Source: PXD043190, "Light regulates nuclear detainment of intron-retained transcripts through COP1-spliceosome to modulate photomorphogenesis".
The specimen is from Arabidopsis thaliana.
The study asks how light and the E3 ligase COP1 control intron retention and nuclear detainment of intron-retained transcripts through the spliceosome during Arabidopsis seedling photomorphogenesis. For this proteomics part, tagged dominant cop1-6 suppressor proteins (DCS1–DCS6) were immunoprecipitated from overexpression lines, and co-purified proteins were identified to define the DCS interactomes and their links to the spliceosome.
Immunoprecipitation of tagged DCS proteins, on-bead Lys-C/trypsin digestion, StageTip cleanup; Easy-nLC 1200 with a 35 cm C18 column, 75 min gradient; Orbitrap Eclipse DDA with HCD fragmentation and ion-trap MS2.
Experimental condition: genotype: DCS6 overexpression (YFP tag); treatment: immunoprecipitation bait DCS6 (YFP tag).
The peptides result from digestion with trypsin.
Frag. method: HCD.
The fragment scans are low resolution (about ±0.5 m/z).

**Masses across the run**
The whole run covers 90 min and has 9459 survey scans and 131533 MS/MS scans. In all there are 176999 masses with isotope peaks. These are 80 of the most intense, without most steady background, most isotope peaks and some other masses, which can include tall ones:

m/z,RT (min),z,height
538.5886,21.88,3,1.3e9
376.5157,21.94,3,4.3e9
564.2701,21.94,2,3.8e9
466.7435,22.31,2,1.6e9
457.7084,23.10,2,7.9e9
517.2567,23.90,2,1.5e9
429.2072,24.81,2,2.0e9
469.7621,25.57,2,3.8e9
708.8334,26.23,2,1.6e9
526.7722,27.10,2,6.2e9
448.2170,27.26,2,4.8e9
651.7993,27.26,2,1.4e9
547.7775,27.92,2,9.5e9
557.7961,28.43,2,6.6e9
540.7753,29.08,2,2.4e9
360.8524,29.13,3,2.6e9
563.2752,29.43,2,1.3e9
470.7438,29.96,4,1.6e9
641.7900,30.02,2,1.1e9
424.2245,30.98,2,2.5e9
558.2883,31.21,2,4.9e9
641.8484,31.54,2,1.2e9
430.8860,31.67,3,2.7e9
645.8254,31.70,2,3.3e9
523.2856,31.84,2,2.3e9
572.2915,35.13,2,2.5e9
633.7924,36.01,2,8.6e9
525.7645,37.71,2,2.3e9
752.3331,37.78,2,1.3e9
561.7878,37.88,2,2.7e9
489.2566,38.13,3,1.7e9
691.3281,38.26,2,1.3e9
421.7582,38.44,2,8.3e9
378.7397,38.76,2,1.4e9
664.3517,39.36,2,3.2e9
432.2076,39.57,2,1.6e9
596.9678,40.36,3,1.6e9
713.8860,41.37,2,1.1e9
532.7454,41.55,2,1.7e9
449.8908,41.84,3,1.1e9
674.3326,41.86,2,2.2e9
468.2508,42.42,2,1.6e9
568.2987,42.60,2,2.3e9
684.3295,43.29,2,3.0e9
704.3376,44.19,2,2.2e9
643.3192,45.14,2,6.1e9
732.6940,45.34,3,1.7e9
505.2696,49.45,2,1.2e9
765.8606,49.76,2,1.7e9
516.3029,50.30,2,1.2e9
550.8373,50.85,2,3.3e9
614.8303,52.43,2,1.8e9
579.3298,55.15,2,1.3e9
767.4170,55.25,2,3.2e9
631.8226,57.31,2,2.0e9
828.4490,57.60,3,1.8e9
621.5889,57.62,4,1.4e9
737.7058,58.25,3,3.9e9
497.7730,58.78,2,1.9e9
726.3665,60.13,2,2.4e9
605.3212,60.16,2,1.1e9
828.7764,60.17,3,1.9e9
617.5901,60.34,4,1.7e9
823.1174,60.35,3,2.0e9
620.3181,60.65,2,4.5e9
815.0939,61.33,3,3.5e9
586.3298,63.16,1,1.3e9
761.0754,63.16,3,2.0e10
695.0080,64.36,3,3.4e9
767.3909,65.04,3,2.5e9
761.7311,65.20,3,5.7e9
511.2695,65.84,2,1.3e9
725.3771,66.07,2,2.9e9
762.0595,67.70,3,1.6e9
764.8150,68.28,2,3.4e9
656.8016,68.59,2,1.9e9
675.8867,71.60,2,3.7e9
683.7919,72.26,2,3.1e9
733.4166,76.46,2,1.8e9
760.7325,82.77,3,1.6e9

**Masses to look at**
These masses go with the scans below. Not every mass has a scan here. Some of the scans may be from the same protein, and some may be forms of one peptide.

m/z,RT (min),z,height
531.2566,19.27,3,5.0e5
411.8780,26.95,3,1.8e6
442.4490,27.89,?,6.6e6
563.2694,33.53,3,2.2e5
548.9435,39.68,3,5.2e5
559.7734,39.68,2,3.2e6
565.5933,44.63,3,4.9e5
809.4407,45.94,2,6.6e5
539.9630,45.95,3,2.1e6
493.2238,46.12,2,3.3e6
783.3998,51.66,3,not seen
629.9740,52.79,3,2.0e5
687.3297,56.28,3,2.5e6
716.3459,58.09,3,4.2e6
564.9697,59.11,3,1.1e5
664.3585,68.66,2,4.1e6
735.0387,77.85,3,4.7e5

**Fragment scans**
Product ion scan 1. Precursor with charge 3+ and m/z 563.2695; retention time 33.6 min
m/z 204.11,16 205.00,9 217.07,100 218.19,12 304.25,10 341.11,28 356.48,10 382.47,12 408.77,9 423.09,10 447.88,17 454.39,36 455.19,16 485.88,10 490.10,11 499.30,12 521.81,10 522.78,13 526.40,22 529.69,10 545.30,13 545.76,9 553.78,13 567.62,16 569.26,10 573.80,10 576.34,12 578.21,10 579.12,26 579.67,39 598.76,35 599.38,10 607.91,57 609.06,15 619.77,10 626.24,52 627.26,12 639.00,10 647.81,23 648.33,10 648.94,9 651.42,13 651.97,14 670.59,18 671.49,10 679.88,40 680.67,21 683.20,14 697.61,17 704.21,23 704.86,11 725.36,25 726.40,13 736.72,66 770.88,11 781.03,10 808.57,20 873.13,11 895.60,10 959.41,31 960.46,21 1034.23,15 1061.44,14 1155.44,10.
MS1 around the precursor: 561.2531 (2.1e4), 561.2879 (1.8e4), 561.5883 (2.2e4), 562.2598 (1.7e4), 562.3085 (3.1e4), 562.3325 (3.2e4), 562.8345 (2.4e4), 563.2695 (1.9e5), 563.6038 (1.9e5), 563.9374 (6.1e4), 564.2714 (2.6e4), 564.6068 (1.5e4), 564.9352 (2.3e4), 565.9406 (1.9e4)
Peak assignments:
m/z 204.11: y2
m/z 217.07: b2
m/z 341.11: y3
m/z 408.77: b9 2+
m/z 454.39: y4
m/z 569.26: y5
m/z 579.67: y11 2+
m/z 598.76: y12-H2O 2+
m/z 607.91: y12 2+
m/z 626.24: y6
m/z 627.26: y6 isotope
m/z 651.42: y13 2+
m/z 679.88: y14 2+
m/z 725.36: y7
m/z 726.40: y7 isotope
m/z 736.72: y15 2+
m/z 959.41: y9
m/z 960.46: y9 isotope
Likeliest peptide: SEIGSGPTSM[Oxidation]VGDIHGK, confident
From: Tetratricopeptide repeat (TPR)-like superfamily protein (At3g16760, A0A654F7W2)

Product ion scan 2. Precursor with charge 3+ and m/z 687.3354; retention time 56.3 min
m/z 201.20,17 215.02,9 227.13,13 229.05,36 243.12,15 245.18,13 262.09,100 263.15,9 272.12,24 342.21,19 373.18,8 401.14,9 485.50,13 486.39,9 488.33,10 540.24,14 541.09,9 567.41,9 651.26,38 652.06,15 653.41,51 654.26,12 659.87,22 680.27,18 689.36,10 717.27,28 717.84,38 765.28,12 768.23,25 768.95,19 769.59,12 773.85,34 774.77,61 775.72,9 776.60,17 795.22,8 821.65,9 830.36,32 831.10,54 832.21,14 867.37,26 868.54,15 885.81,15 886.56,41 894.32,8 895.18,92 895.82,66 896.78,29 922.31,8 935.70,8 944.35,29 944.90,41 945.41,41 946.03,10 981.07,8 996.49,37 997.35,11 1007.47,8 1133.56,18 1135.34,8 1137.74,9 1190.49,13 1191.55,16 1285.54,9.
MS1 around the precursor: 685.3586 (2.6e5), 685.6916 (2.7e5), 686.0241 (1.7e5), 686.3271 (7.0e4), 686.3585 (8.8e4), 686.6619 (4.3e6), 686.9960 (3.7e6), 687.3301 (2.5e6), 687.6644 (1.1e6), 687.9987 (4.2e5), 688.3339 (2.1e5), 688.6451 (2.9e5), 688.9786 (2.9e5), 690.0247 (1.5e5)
Peak assignments:
m/z 245.18: y2-NH3
m/z 262.09: y2
m/z 272.12: b3
m/z 373.18: a4
m/z 401.14: b4
m/z 540.24: y4
m/z 567.41: y9 2+
m/z 653.41: y5
m/z 654.26: y5 isotope
m/z 659.87: y11 2+
m/z 717.27: y12 2+
m/z 768.23: y6
m/z 773.85: y13 2+
m/z 830.36: y14 2+
m/z 867.37: y7
m/z 868.54: y7 isotope
m/z 895.18: y15 2+
m/z 935.70: y16-H2O 2+
m/z 944.90: y16 2+
m/z 996.49: y8
m/z 997.35: y8 isotope
m/z 1133.56: y9
m/z 1190.49: y10
Likeliest peptide: TAVELLDQGHEVDIYDSR, confident
From: Zeta-carotene desaturase, chloroplastic/chromoplastic (ZDS1, Q38893)

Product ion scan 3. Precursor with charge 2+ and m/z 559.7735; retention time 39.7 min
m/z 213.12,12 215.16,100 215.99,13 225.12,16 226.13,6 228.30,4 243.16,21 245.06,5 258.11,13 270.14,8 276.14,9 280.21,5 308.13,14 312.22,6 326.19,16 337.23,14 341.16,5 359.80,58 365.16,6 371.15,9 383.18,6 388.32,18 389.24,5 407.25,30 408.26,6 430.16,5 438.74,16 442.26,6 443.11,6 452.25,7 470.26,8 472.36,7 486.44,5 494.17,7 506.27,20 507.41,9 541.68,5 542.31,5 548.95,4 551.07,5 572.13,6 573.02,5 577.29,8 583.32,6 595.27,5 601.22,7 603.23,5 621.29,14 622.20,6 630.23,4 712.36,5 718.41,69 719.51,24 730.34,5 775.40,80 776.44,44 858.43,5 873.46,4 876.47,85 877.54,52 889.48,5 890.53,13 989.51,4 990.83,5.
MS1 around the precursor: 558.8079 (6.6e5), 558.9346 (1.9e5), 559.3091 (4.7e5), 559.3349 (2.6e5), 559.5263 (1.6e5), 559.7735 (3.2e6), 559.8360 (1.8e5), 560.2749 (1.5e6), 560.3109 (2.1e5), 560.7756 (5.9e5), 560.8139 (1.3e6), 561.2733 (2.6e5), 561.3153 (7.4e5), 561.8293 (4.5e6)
Peak assignments:
m/z 215.16: a2
m/z 225.12: b2-H2O
m/z 243.16: b2
m/z 258.11: y2-H2O
m/z 276.14: y2
m/z 326.19: b3-H2O
m/z 359.80: y6 2+
m/z 383.18: b4-H2O
m/z 388.32: y7 2+
m/z 407.25: y3
m/z 408.26: y3 isotope
m/z 438.74: y8 2+
m/z 470.26: a5
m/z 506.27: y4
m/z 507.41: y4 isotope
m/z 595.27: b6-H2O
m/z 603.23: y5-H2O
m/z 621.29: y5
m/z 622.20: y5 isotope
m/z 712.36: b7
m/z 718.41: y6
m/z 719.51: y6 isotope
m/z 775.40: y7
m/z 776.44: y7 isotope
m/z 858.43: y8-H2O
m/z 876.47: y8
m/z 877.54: y8 isotope
m/z 989.51: y9
Likeliest peptide: ELTGPDVMEK, confident
From: Protein disulfide-isomerase 2-3 (PDIL2-3, O48773)

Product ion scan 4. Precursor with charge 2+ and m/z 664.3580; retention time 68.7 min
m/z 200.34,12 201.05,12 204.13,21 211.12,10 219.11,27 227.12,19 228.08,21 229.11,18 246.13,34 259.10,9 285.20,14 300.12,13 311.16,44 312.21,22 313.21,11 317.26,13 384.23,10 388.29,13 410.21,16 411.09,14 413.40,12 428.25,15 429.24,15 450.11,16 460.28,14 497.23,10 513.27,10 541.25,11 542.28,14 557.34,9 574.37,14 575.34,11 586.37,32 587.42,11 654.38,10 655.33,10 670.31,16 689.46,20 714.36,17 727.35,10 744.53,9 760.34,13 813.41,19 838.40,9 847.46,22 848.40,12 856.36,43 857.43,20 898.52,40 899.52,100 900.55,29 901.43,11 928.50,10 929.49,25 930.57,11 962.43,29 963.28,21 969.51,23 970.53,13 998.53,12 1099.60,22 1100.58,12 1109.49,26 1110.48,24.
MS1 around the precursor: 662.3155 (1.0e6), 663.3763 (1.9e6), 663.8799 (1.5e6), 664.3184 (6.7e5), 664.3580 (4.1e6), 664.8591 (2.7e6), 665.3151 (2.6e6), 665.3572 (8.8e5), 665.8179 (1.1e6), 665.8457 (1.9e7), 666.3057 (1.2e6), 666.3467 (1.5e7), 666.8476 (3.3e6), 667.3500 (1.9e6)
Peak assignments:
m/z 228.08: y2-H2O
m/z 246.13: y2
m/z 300.12: b3
m/z 542.28: b5
m/z 655.33: prec-H2O 2+
m/z 670.31: b7
m/z 727.35: b8
m/z 838.40: b9-H2O
m/z 856.36: b9
m/z 857.43: b9 isotope
m/z 899.52: y9
m/z 900.55: y9 isotope
m/z 969.51: b10
m/z 970.53: b10 isotope
Likeliest peptide: AVEELGAGEILLN, confident
From: Imidazole glycerol phosphate synthase hisHF, chloroplastic (HISN4, Q9SZ30)

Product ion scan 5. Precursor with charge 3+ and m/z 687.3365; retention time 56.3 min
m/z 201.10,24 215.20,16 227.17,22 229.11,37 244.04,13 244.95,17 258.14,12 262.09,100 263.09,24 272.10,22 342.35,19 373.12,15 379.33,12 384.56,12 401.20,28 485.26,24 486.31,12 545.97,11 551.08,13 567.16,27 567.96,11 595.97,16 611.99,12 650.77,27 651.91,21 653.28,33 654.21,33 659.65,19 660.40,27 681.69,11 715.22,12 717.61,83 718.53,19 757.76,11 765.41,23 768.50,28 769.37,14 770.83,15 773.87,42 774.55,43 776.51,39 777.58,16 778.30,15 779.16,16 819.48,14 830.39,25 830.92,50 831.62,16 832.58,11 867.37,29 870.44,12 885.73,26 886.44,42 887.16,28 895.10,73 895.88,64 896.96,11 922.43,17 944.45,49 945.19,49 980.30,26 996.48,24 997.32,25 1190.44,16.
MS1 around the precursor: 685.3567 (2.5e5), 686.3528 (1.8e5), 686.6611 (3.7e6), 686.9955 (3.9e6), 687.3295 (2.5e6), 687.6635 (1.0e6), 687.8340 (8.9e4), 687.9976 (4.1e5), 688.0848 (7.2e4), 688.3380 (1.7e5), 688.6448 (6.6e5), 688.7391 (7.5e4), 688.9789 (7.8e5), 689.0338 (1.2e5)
Same precursor as scan 2 and at about the same time. The peaks in common include scan 2's y9 2+, y10, y11 2+, y12 2+, y13 2+, y14 2+, y15 2+ and y16 2+.
Peak assignments:
m/z 244.04: a3 or y2-H2O
m/z 262.09: y2
m/z 272.10: b3
m/z 401.20: b4
m/z 567.16: y9 2+
m/z 595.97: y10 2+
m/z 653.28: y5
m/z 659.65: y11 2+
m/z 717.61: y12 2+
m/z 773.87: y13 2+
m/z 830.39: y14 2+
m/z 867.37: y7
m/z 870.44: b8
m/z 895.10: y15 2+
m/z 944.45: y16 2+
m/z 996.48: y8
m/z 1190.44: y10
Likeliest peptide: TAVELLDQGHEVDIYDSR, confident
From: Zeta-carotene desaturase, chloroplastic/chromoplastic (ZDS1, Q38893)

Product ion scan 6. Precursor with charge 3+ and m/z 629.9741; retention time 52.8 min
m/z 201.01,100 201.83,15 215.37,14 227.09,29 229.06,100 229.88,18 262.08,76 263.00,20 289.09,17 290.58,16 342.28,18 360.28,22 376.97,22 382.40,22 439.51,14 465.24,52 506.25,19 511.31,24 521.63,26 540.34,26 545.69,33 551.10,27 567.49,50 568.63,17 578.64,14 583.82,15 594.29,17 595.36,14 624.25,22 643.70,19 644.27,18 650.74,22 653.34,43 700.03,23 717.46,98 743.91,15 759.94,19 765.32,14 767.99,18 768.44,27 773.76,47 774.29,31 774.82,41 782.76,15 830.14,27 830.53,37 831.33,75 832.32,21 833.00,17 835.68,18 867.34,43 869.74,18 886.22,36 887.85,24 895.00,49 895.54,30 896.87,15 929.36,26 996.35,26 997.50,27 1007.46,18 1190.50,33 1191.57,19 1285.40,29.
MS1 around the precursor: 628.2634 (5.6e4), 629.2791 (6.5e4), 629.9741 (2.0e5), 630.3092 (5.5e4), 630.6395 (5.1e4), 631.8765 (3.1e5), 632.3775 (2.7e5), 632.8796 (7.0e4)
Compared with scan 2, the neutral mass is about 172.08 Da lighter. Shared peaks include scan 2's y7, y8, y9 2+, y10, y12 2+, y13 2+, y14 2+ and y15 2+. Moved by the same mass: that scan's b4 to 229.06 (b2 here).
Peak assignments:
m/z 201.01: a2
m/z 229.06: b2
m/z 262.08: y2
m/z 342.28: b3
m/z 511.31: b9 2+
m/z 540.34: y4
m/z 567.49: y9 2+
m/z 624.25: prec-H2O 3+
m/z 650.74: y11-H2O 2+
m/z 653.34: y5
m/z 717.46: y12 2+
m/z 768.44: y6
m/z 773.76: y13 2+
m/z 830.53: y14 2+
m/z 867.34: y7
m/z 895.00: y15 2+
m/z 996.35: y8
m/z 1190.50: y10
m/z 1191.57: y10 isotope
Likeliest peptide: VELLDQGHEVDIYDSR, confident
From: Zeta-carotene desaturase, chloroplastic/chromoplastic (ZDS1, Q38893)

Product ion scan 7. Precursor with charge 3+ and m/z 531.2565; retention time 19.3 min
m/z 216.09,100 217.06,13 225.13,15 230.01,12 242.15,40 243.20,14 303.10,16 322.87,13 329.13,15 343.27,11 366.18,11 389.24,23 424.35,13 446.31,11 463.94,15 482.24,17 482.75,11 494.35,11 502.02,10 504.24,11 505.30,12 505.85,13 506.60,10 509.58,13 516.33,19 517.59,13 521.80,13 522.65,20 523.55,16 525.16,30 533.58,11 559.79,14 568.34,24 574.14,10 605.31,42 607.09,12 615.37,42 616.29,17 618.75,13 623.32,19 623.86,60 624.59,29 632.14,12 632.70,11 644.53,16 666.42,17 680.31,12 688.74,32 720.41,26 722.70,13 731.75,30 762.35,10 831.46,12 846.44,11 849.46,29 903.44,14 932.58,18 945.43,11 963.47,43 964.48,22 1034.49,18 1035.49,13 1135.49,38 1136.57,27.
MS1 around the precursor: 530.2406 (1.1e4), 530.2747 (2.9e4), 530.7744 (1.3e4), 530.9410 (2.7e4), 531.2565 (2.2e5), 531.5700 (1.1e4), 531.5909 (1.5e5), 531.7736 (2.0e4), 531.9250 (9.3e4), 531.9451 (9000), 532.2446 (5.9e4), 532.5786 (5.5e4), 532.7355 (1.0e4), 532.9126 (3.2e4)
Peak assignments:
m/z 216.09: b2
m/z 329.13: b3
m/z 389.24: y3
m/z 482.24: y8 2+
m/z 494.35: b9 2+
m/z 504.24: y4
m/z 568.34: y10 2+
m/z 605.31: y5
m/z 688.74: y12 2+
m/z 720.41: y6
m/z 849.46: y7
m/z 963.47: y8
m/z 964.48: y8 isotope
m/z 1034.49: y9
m/z 1035.49: y9 isotope
m/z 1135.49: y10
m/z 1136.57: y10 isotope
Likeliest peptide: SQLQTANEDTDNKK, confident
From: Protein CASP (CASP, Q9LS42)

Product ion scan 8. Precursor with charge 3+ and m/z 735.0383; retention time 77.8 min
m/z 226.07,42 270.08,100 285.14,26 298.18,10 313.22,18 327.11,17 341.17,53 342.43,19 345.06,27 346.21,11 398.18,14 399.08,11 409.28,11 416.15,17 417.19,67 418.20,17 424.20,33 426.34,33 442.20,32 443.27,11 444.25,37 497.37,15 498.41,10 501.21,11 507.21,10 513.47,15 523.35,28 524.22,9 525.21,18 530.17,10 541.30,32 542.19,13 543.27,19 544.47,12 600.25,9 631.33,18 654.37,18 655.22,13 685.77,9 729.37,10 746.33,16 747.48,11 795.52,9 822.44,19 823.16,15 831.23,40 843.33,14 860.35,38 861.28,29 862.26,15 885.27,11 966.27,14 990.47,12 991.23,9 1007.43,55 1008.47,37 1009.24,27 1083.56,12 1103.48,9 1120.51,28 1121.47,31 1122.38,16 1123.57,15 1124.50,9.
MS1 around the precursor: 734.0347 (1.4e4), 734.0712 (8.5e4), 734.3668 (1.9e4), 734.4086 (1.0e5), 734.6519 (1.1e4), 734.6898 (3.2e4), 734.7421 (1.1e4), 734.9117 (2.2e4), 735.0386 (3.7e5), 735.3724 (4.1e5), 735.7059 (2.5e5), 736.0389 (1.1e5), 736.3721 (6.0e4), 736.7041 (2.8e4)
Peak assignments:
m/z 270.08: y2
m/z 327.11: b4-H2O
m/z 345.06: b4
m/z 417.19: y3
m/z 418.20: y3 isotope
m/z 442.20: b9 2+
m/z 444.25: b5
m/z 530.17: y4
m/z 543.27: b6
m/z 631.33: y5
m/z 746.33: y6
m/z 831.23: y14 2+
m/z 843.33: y7-NH3
m/z 860.35: y7
m/z 1007.43: y8
m/z 1008.47: y8 isotope
m/z 1083.56: b11
m/z 1103.48: y9-NH3
m/z 1120.51: y9
Likeliest peptide: SSIGVVPQDTVLFNDTIFHN, confident
From: ABC transporter B family member 25, mitochondrial (ABCB25, Q9LVM1) (or a close relative)

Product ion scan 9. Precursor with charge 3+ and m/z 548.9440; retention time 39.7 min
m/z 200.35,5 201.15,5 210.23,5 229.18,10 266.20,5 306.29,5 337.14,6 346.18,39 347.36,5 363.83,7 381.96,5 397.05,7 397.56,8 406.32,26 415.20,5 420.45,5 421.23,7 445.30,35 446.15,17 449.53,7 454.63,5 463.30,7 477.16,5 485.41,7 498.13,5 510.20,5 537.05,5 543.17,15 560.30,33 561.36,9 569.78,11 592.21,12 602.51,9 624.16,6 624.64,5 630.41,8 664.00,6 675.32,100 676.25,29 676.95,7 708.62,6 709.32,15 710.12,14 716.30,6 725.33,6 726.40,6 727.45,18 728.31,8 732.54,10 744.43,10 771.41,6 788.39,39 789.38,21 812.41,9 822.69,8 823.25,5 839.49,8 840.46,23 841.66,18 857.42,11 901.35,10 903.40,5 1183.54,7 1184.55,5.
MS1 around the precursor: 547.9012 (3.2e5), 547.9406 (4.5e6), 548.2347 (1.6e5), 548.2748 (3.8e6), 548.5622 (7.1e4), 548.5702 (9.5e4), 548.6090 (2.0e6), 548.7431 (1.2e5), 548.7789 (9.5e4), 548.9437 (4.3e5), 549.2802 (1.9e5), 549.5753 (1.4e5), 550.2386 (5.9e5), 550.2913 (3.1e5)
Peak assignments:
m/z 210.23: b2-H2O
m/z 346.18: y3
m/z 363.83: b7-H2O 2+
m/z 445.30: y4
m/z 510.20: b5-H2O
m/z 560.30: y5
m/z 561.36: y5 isotope
m/z 675.32: y6
m/z 676.25: y6 isotope
m/z 709.32: y13 2+
m/z 726.40: b7-H2O
m/z 744.43: b7
m/z 771.41: y7-NH3
m/z 788.39: y7
m/z 789.38: y7 isotope
m/z 839.49: b8-H2O
m/z 840.46: b8-NH3
m/z 857.42: b8
m/z 901.35: y8
m/z 1183.54: b11-NH3
m/z 1184.55: b11-NH3 isotope
Likeliest peptide: QVGKDSEILDDVGNR, confident
From: Imidazole glycerol phosphate synthase hisHF, chloroplastic (HISN4, Q9SZ30)

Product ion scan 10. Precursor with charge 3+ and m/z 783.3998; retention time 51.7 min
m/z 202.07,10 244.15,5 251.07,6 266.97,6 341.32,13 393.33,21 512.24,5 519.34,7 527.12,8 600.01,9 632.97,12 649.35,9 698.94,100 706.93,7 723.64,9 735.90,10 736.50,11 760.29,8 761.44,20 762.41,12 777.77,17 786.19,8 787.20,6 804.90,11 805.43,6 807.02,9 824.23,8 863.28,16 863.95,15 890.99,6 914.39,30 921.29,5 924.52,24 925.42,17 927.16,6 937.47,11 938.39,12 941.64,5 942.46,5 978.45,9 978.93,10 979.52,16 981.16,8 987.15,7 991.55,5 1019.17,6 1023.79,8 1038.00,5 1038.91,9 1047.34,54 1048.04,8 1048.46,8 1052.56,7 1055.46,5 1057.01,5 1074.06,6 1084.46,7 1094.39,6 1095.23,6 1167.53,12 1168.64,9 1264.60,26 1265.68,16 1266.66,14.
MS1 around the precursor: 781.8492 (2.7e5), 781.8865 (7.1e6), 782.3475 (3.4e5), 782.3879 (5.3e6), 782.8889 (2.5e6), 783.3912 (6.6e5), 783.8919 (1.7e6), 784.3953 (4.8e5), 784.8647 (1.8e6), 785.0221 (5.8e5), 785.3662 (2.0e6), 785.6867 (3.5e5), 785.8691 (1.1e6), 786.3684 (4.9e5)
Peak assignments:
m/z 393.33: b4
m/z 527.12: y9 2+
m/z 632.97: y11 2+
m/z 736.50: b7
m/z 761.44: y7
m/z 762.41: y7 isotope
m/z 777.77: prec-H2O 3+
m/z 805.43: b8-H2O
m/z 807.02: y14 2+
m/z 863.28: y15 2+
m/z 914.39: y16 2+
m/z 924.52: y8
m/z 925.42: y8 isotope
m/z 937.47: b9
m/z 978.93: y17 2+
m/z 1038.00: y18-H2O 2+
m/z 1047.34: y18 2+
m/z 1052.56: y9
m/z 1084.46: b10
m/z 1167.53: y10
m/z 1168.64: y10 isotope
m/z 1264.60: y11
m/z 1265.68: y11 isotope
Likeliest peptide: AAIHETISNFPDKYSTIVGER, confident
From: ABC transporter B family member 25, mitochondrial (ABCB25, Q9LVM1)

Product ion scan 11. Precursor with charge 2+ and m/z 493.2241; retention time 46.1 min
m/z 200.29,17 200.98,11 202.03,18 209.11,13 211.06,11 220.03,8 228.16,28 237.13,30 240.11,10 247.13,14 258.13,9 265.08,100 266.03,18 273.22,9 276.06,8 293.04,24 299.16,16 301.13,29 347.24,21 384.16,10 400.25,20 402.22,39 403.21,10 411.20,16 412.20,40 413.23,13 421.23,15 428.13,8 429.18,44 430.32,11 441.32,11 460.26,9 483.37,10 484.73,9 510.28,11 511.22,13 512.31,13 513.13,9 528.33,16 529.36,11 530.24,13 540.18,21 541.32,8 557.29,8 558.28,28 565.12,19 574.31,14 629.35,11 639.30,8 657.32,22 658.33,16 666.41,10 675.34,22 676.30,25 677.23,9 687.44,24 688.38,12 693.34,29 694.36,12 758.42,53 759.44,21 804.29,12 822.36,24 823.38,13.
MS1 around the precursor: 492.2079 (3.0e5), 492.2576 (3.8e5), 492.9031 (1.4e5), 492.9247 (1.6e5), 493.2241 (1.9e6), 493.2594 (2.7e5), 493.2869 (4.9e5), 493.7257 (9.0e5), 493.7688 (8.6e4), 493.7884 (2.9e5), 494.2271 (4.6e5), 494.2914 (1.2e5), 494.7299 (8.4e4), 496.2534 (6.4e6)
Peak assignments:
m/z 247.13: y2-H2O
m/z 265.08: y2 or a2
m/z 276.06: b2-NH3
m/z 293.04: b2
m/z 347.24: y5 2+
m/z 384.16: y3-H2O
m/z 402.22: y3
m/z 421.23: b3
m/z 676.30: y5-NH3
m/z 677.23: y5-NH3 isotope
m/z 693.34: y5
m/z 694.36: y5 isotope
m/z 804.29: y6-H2O
m/z 822.36: y6
m/z 823.38: y6 isotope
Likeliest peptide: YEQYHVF, confident
From: Cycloartenol-C-24-methyltransferase (SMT1, Q9LM02)

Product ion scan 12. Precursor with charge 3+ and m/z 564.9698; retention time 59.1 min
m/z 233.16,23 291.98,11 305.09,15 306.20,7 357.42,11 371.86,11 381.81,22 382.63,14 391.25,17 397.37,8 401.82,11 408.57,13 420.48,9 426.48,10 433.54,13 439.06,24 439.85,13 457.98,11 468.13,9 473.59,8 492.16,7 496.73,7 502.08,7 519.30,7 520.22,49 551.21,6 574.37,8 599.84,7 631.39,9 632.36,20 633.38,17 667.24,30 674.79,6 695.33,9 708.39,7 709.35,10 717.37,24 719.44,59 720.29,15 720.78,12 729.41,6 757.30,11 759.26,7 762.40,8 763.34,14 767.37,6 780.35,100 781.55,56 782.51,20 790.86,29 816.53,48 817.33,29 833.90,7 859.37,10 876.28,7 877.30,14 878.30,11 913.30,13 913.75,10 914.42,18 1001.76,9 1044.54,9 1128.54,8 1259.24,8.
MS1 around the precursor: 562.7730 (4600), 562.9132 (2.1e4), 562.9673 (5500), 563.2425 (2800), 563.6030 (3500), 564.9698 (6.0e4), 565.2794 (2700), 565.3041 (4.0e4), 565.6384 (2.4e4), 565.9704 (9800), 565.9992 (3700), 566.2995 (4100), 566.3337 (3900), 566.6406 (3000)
Peak assignments:
m/z 233.16: a2
m/z 305.09: y3
m/z 408.57: y8 2+
m/z 502.08: y5-NH3
m/z 519.30: y5
m/z 632.36: y6
m/z 695.33: b12 2+
m/z 717.37: y13 2+
m/z 719.44: y7
m/z 720.29: y7 isotope
m/z 729.41: b13-H2O 2+
m/z 762.40: b6-H2O
m/z 763.34: b6-NH3
m/z 780.35: b6
m/z 781.55: b6 isotope
m/z 790.86: y14 2+
m/z 816.53: y8
m/z 877.30: b7
m/z 913.30: y9
Likeliest peptide: LFTRFDPPSIVDSAK, confident
From: CASP-like protein 2A1 (At1g17200, Q8VZQ3)

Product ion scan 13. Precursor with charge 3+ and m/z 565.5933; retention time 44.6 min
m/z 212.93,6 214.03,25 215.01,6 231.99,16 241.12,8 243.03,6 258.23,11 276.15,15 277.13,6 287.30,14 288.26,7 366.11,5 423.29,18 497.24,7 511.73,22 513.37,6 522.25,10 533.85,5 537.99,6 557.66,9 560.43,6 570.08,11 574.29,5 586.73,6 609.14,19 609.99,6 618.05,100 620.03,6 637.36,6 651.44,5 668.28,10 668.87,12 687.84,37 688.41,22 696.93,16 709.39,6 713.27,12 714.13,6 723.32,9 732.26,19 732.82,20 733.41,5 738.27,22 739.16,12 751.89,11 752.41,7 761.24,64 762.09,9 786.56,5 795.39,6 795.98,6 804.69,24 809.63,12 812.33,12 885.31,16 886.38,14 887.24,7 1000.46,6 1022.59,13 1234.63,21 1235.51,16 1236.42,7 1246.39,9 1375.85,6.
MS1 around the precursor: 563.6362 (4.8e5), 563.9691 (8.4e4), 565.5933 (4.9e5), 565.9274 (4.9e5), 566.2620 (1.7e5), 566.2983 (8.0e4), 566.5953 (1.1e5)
Peak assignments:
m/z 214.03: b3-H2O
m/z 231.99: b3
m/z 258.23: y2-H2O
m/z 276.15: y2
m/z 423.29: y3
m/z 511.73: y8 2+
m/z 522.25: y4
m/z 560.43: y9-H2O 2+
m/z 618.05: y10 2+
m/z 651.44: y5
m/z 668.28: y11 2+
m/z 687.84: y12-H2O 2+
m/z 696.93: y12 2+
m/z 723.32: y13-H2O 2+
m/z 732.82: y13 2+
m/z 738.27: y6
m/z 739.16: y6 isotope
m/z 751.89: y14-H2O 2+
m/z 761.24: y14 2+
m/z 795.39: y15-H2O 2+
m/z 804.69: y15 2+
m/z 885.31: y7
m/z 1022.59: y8
m/z 1234.63: y10
m/z 1235.51: y10 isotope
Likeliest peptide: SSGAGTPDHFSEVFEK, confident
From: Imidazole glycerol phosphate synthase hisHF, chloroplastic (HISN4, Q9SZ30)

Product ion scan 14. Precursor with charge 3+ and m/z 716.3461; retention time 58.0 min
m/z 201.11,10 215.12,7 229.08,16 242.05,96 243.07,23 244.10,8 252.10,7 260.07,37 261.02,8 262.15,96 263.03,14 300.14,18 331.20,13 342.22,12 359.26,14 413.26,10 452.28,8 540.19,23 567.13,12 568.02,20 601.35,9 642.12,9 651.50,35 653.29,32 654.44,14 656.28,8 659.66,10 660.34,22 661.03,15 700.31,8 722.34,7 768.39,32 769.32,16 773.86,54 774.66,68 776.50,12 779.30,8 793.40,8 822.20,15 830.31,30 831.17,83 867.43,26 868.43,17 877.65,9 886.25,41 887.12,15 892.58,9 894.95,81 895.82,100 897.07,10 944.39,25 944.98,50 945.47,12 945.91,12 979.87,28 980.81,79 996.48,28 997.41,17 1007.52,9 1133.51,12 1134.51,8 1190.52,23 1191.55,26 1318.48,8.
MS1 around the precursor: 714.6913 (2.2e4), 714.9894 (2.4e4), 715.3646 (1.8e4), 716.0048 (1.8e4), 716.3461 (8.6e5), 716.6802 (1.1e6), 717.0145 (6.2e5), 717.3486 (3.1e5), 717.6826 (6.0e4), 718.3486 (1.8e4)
Against scan 5, this peptide measures about 87.03 Da heavier. The peaks in common include that scan's y7, y8, y10, y11 2+, y13 2+, y14 2+, y15 2+ and y16 2+. Shifted by that mass: that scan's b3 to 359.26 (b4 here).
Peak assignments:
m/z 242.05: b3-H2O
m/z 260.07: b3
m/z 262.15: y2
m/z 331.20: a4
m/z 359.26: b4
m/z 540.19: y4
m/z 567.13: y9 2+ or b11-H2O 2+
m/z 601.35: b6
m/z 653.29: y5
m/z 654.44: y5 isotope
m/z 659.66: y11 2+
m/z 768.39: y6
m/z 769.32: y6 isotope
m/z 773.86: y13 2+
m/z 830.31: y14 2+
m/z 867.43: y7
m/z 868.43: y7 isotope
m/z 886.25: b16 2+
m/z 894.95: y15 2+
m/z 944.39: y16 2+
m/z 979.87: y17 2+
m/z 996.48: y8
m/z 997.41: y8 isotope
m/z 1133.51: y9
m/z 1190.52: y10
m/z 1318.48: y11
Likeliest peptide: STAVELLDQGHEVDIYDSR, confident
From: Zeta-carotene desaturase, chloroplastic/chromoplastic (ZDS1, Q38893)

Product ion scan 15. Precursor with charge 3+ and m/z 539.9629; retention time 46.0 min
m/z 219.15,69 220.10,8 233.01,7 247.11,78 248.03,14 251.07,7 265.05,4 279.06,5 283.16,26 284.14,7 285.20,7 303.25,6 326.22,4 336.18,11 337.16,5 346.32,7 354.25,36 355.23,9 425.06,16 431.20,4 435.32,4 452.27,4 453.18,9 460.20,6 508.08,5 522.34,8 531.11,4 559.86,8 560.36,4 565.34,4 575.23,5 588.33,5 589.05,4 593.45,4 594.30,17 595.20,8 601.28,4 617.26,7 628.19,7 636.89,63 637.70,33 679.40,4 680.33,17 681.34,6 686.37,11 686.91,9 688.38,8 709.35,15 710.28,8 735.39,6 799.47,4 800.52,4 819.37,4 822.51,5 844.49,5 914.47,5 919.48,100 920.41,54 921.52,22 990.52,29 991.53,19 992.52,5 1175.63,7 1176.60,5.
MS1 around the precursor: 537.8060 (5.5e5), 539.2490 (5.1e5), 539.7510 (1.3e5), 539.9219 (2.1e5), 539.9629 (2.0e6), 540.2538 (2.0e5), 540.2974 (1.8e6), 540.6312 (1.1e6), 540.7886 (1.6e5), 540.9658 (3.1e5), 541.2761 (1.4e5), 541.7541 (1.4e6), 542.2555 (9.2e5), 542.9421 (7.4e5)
Peak assignments:
m/z 219.15: a2
m/z 247.11: b2
m/z 285.20: y3-H2O
m/z 303.25: y3
m/z 346.32: b3
m/z 425.06: y12 3+
m/z 431.20: y4
m/z 460.20: y8 2+
m/z 559.86: y10 2+
m/z 588.33: y11 2+
m/z 594.30: y5
m/z 595.20: y5 isotope
m/z 636.89: y12 2+
m/z 686.37: y13 2+
m/z 709.35: y6
m/z 710.28: y6 isotope
m/z 822.51: y7
m/z 919.48: y8
m/z 920.41: y8 isotope
m/z 990.52: y9
m/z 991.53: y9 isotope
m/z 1175.63: y11
m/z 1176.60: y11 isotope
Likeliest peptide: VFVPGKAPIDYQGAR, confident
From: Protein disulfide-isomerase 2-3 (PDIL2-3, O48773)

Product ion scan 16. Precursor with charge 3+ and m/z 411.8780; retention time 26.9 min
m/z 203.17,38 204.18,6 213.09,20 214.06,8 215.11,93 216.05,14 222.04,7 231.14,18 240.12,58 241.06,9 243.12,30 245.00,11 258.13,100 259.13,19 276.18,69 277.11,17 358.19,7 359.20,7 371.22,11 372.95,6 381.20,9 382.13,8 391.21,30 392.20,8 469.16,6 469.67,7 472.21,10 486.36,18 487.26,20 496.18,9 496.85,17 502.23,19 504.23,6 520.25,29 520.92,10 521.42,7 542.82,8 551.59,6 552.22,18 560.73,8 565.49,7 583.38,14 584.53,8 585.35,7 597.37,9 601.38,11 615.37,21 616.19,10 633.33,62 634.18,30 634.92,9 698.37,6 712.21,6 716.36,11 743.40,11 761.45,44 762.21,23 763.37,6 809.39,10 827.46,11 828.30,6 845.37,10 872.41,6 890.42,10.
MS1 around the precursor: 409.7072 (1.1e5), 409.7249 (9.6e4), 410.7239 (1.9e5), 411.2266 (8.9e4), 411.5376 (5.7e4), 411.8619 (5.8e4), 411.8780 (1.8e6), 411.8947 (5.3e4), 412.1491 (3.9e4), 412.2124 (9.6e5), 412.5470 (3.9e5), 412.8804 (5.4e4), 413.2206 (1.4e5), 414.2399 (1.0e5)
Peak assignments:
m/z 215.11: a2
m/z 243.12: b2
m/z 258.13: y2-H2O
m/z 276.18: y2
m/z 358.19: b6 2+
m/z 381.20: y6 2+
m/z 391.21: y3
m/z 392.20: y3 isotope
m/z 496.18: y8 2+
m/z 502.23: y4-H2O
m/z 520.25: y4
m/z 560.73: y9 2+
m/z 583.38: b5-H2O
m/z 601.38: b5
m/z 633.33: y5
m/z 634.18: y5 isotope
m/z 761.45: y6
m/z 872.41: y7-H2O
m/z 890.42: y7
Likeliest peptide: LETEKLEDEK, confident
From: COP1-interactive protein 1 (CIP1, F4JZY1)

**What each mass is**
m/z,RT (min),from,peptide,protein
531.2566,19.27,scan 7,SQLQTANEDTDNKK,CASP
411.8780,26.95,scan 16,LETEKLEDEK,CIP1
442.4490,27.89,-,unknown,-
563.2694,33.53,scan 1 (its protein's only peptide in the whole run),SEIGSGPTSM[Oxidation]VGDIHGK,Tetratricopeptide repeat (TPR)-like superfamily protein (A0A654F7W2) (rests on one peptide)
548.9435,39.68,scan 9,QVGKDSEILDDVGNR,HISN4
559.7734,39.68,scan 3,ELTGPDVMEK,PDIL2-3
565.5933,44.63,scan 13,SSGAGTPDHFSEVFEK,HISN4
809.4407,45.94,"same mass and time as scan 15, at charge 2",VFVPGKAPIDYQGAR,PDIL2-3
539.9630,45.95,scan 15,VFVPGKAPIDYQGAR,PDIL2-3
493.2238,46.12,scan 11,YEQYHVF,SMT1
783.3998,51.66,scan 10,AAIHETISNFPDKYSTIVGER,ABCB25
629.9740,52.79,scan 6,VELLDQGHEVDIYDSR,ZDS1
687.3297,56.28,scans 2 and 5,TAVELLDQGHEVDIYDSR,ZDS1
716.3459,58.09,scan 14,STAVELLDQGHEVDIYDSR,ZDS1
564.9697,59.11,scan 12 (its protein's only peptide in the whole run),LFTRFDPPSIVDSAK,At1g17200 (rests on one peptide)
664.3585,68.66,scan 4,AVEELGAGEILLN,HISN4
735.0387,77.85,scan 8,SSIGVVPQDTVLFNDTIFHN,ABCB25 (or a close relative)

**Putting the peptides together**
- Scans 2, 5, 6 and 14: 3 peptides of Zeta-carotene desaturase, chloroplastic/chromoplastic (ZDS1, Q38893). These scans cover residues 70-88 of its 558 residues.
- Scans 3 and 15: 2 peptides of Protein disulfide-isomerase 2-3 (PDIL2-3, O48773). These scans cover residues 108-122 and 279-288 of its 440 residues.
- Scans 4, 9 and 13: 3 peptides of Imidazole glycerol phosphate synthase hisHF, chloroplastic (HISN4, Q9SZ30). These scans cover residues 187-201, 500-512 and 542-557 of its 592 residues.
- Scans 8 and 10: 2 peptides of ABC transporter B family member 25, mitochondrial (ABCB25, Q9LVM1). These scans cover residues 553-572 and 592-612 of its 728 residues. 1 of the peptides could also come from a close relative.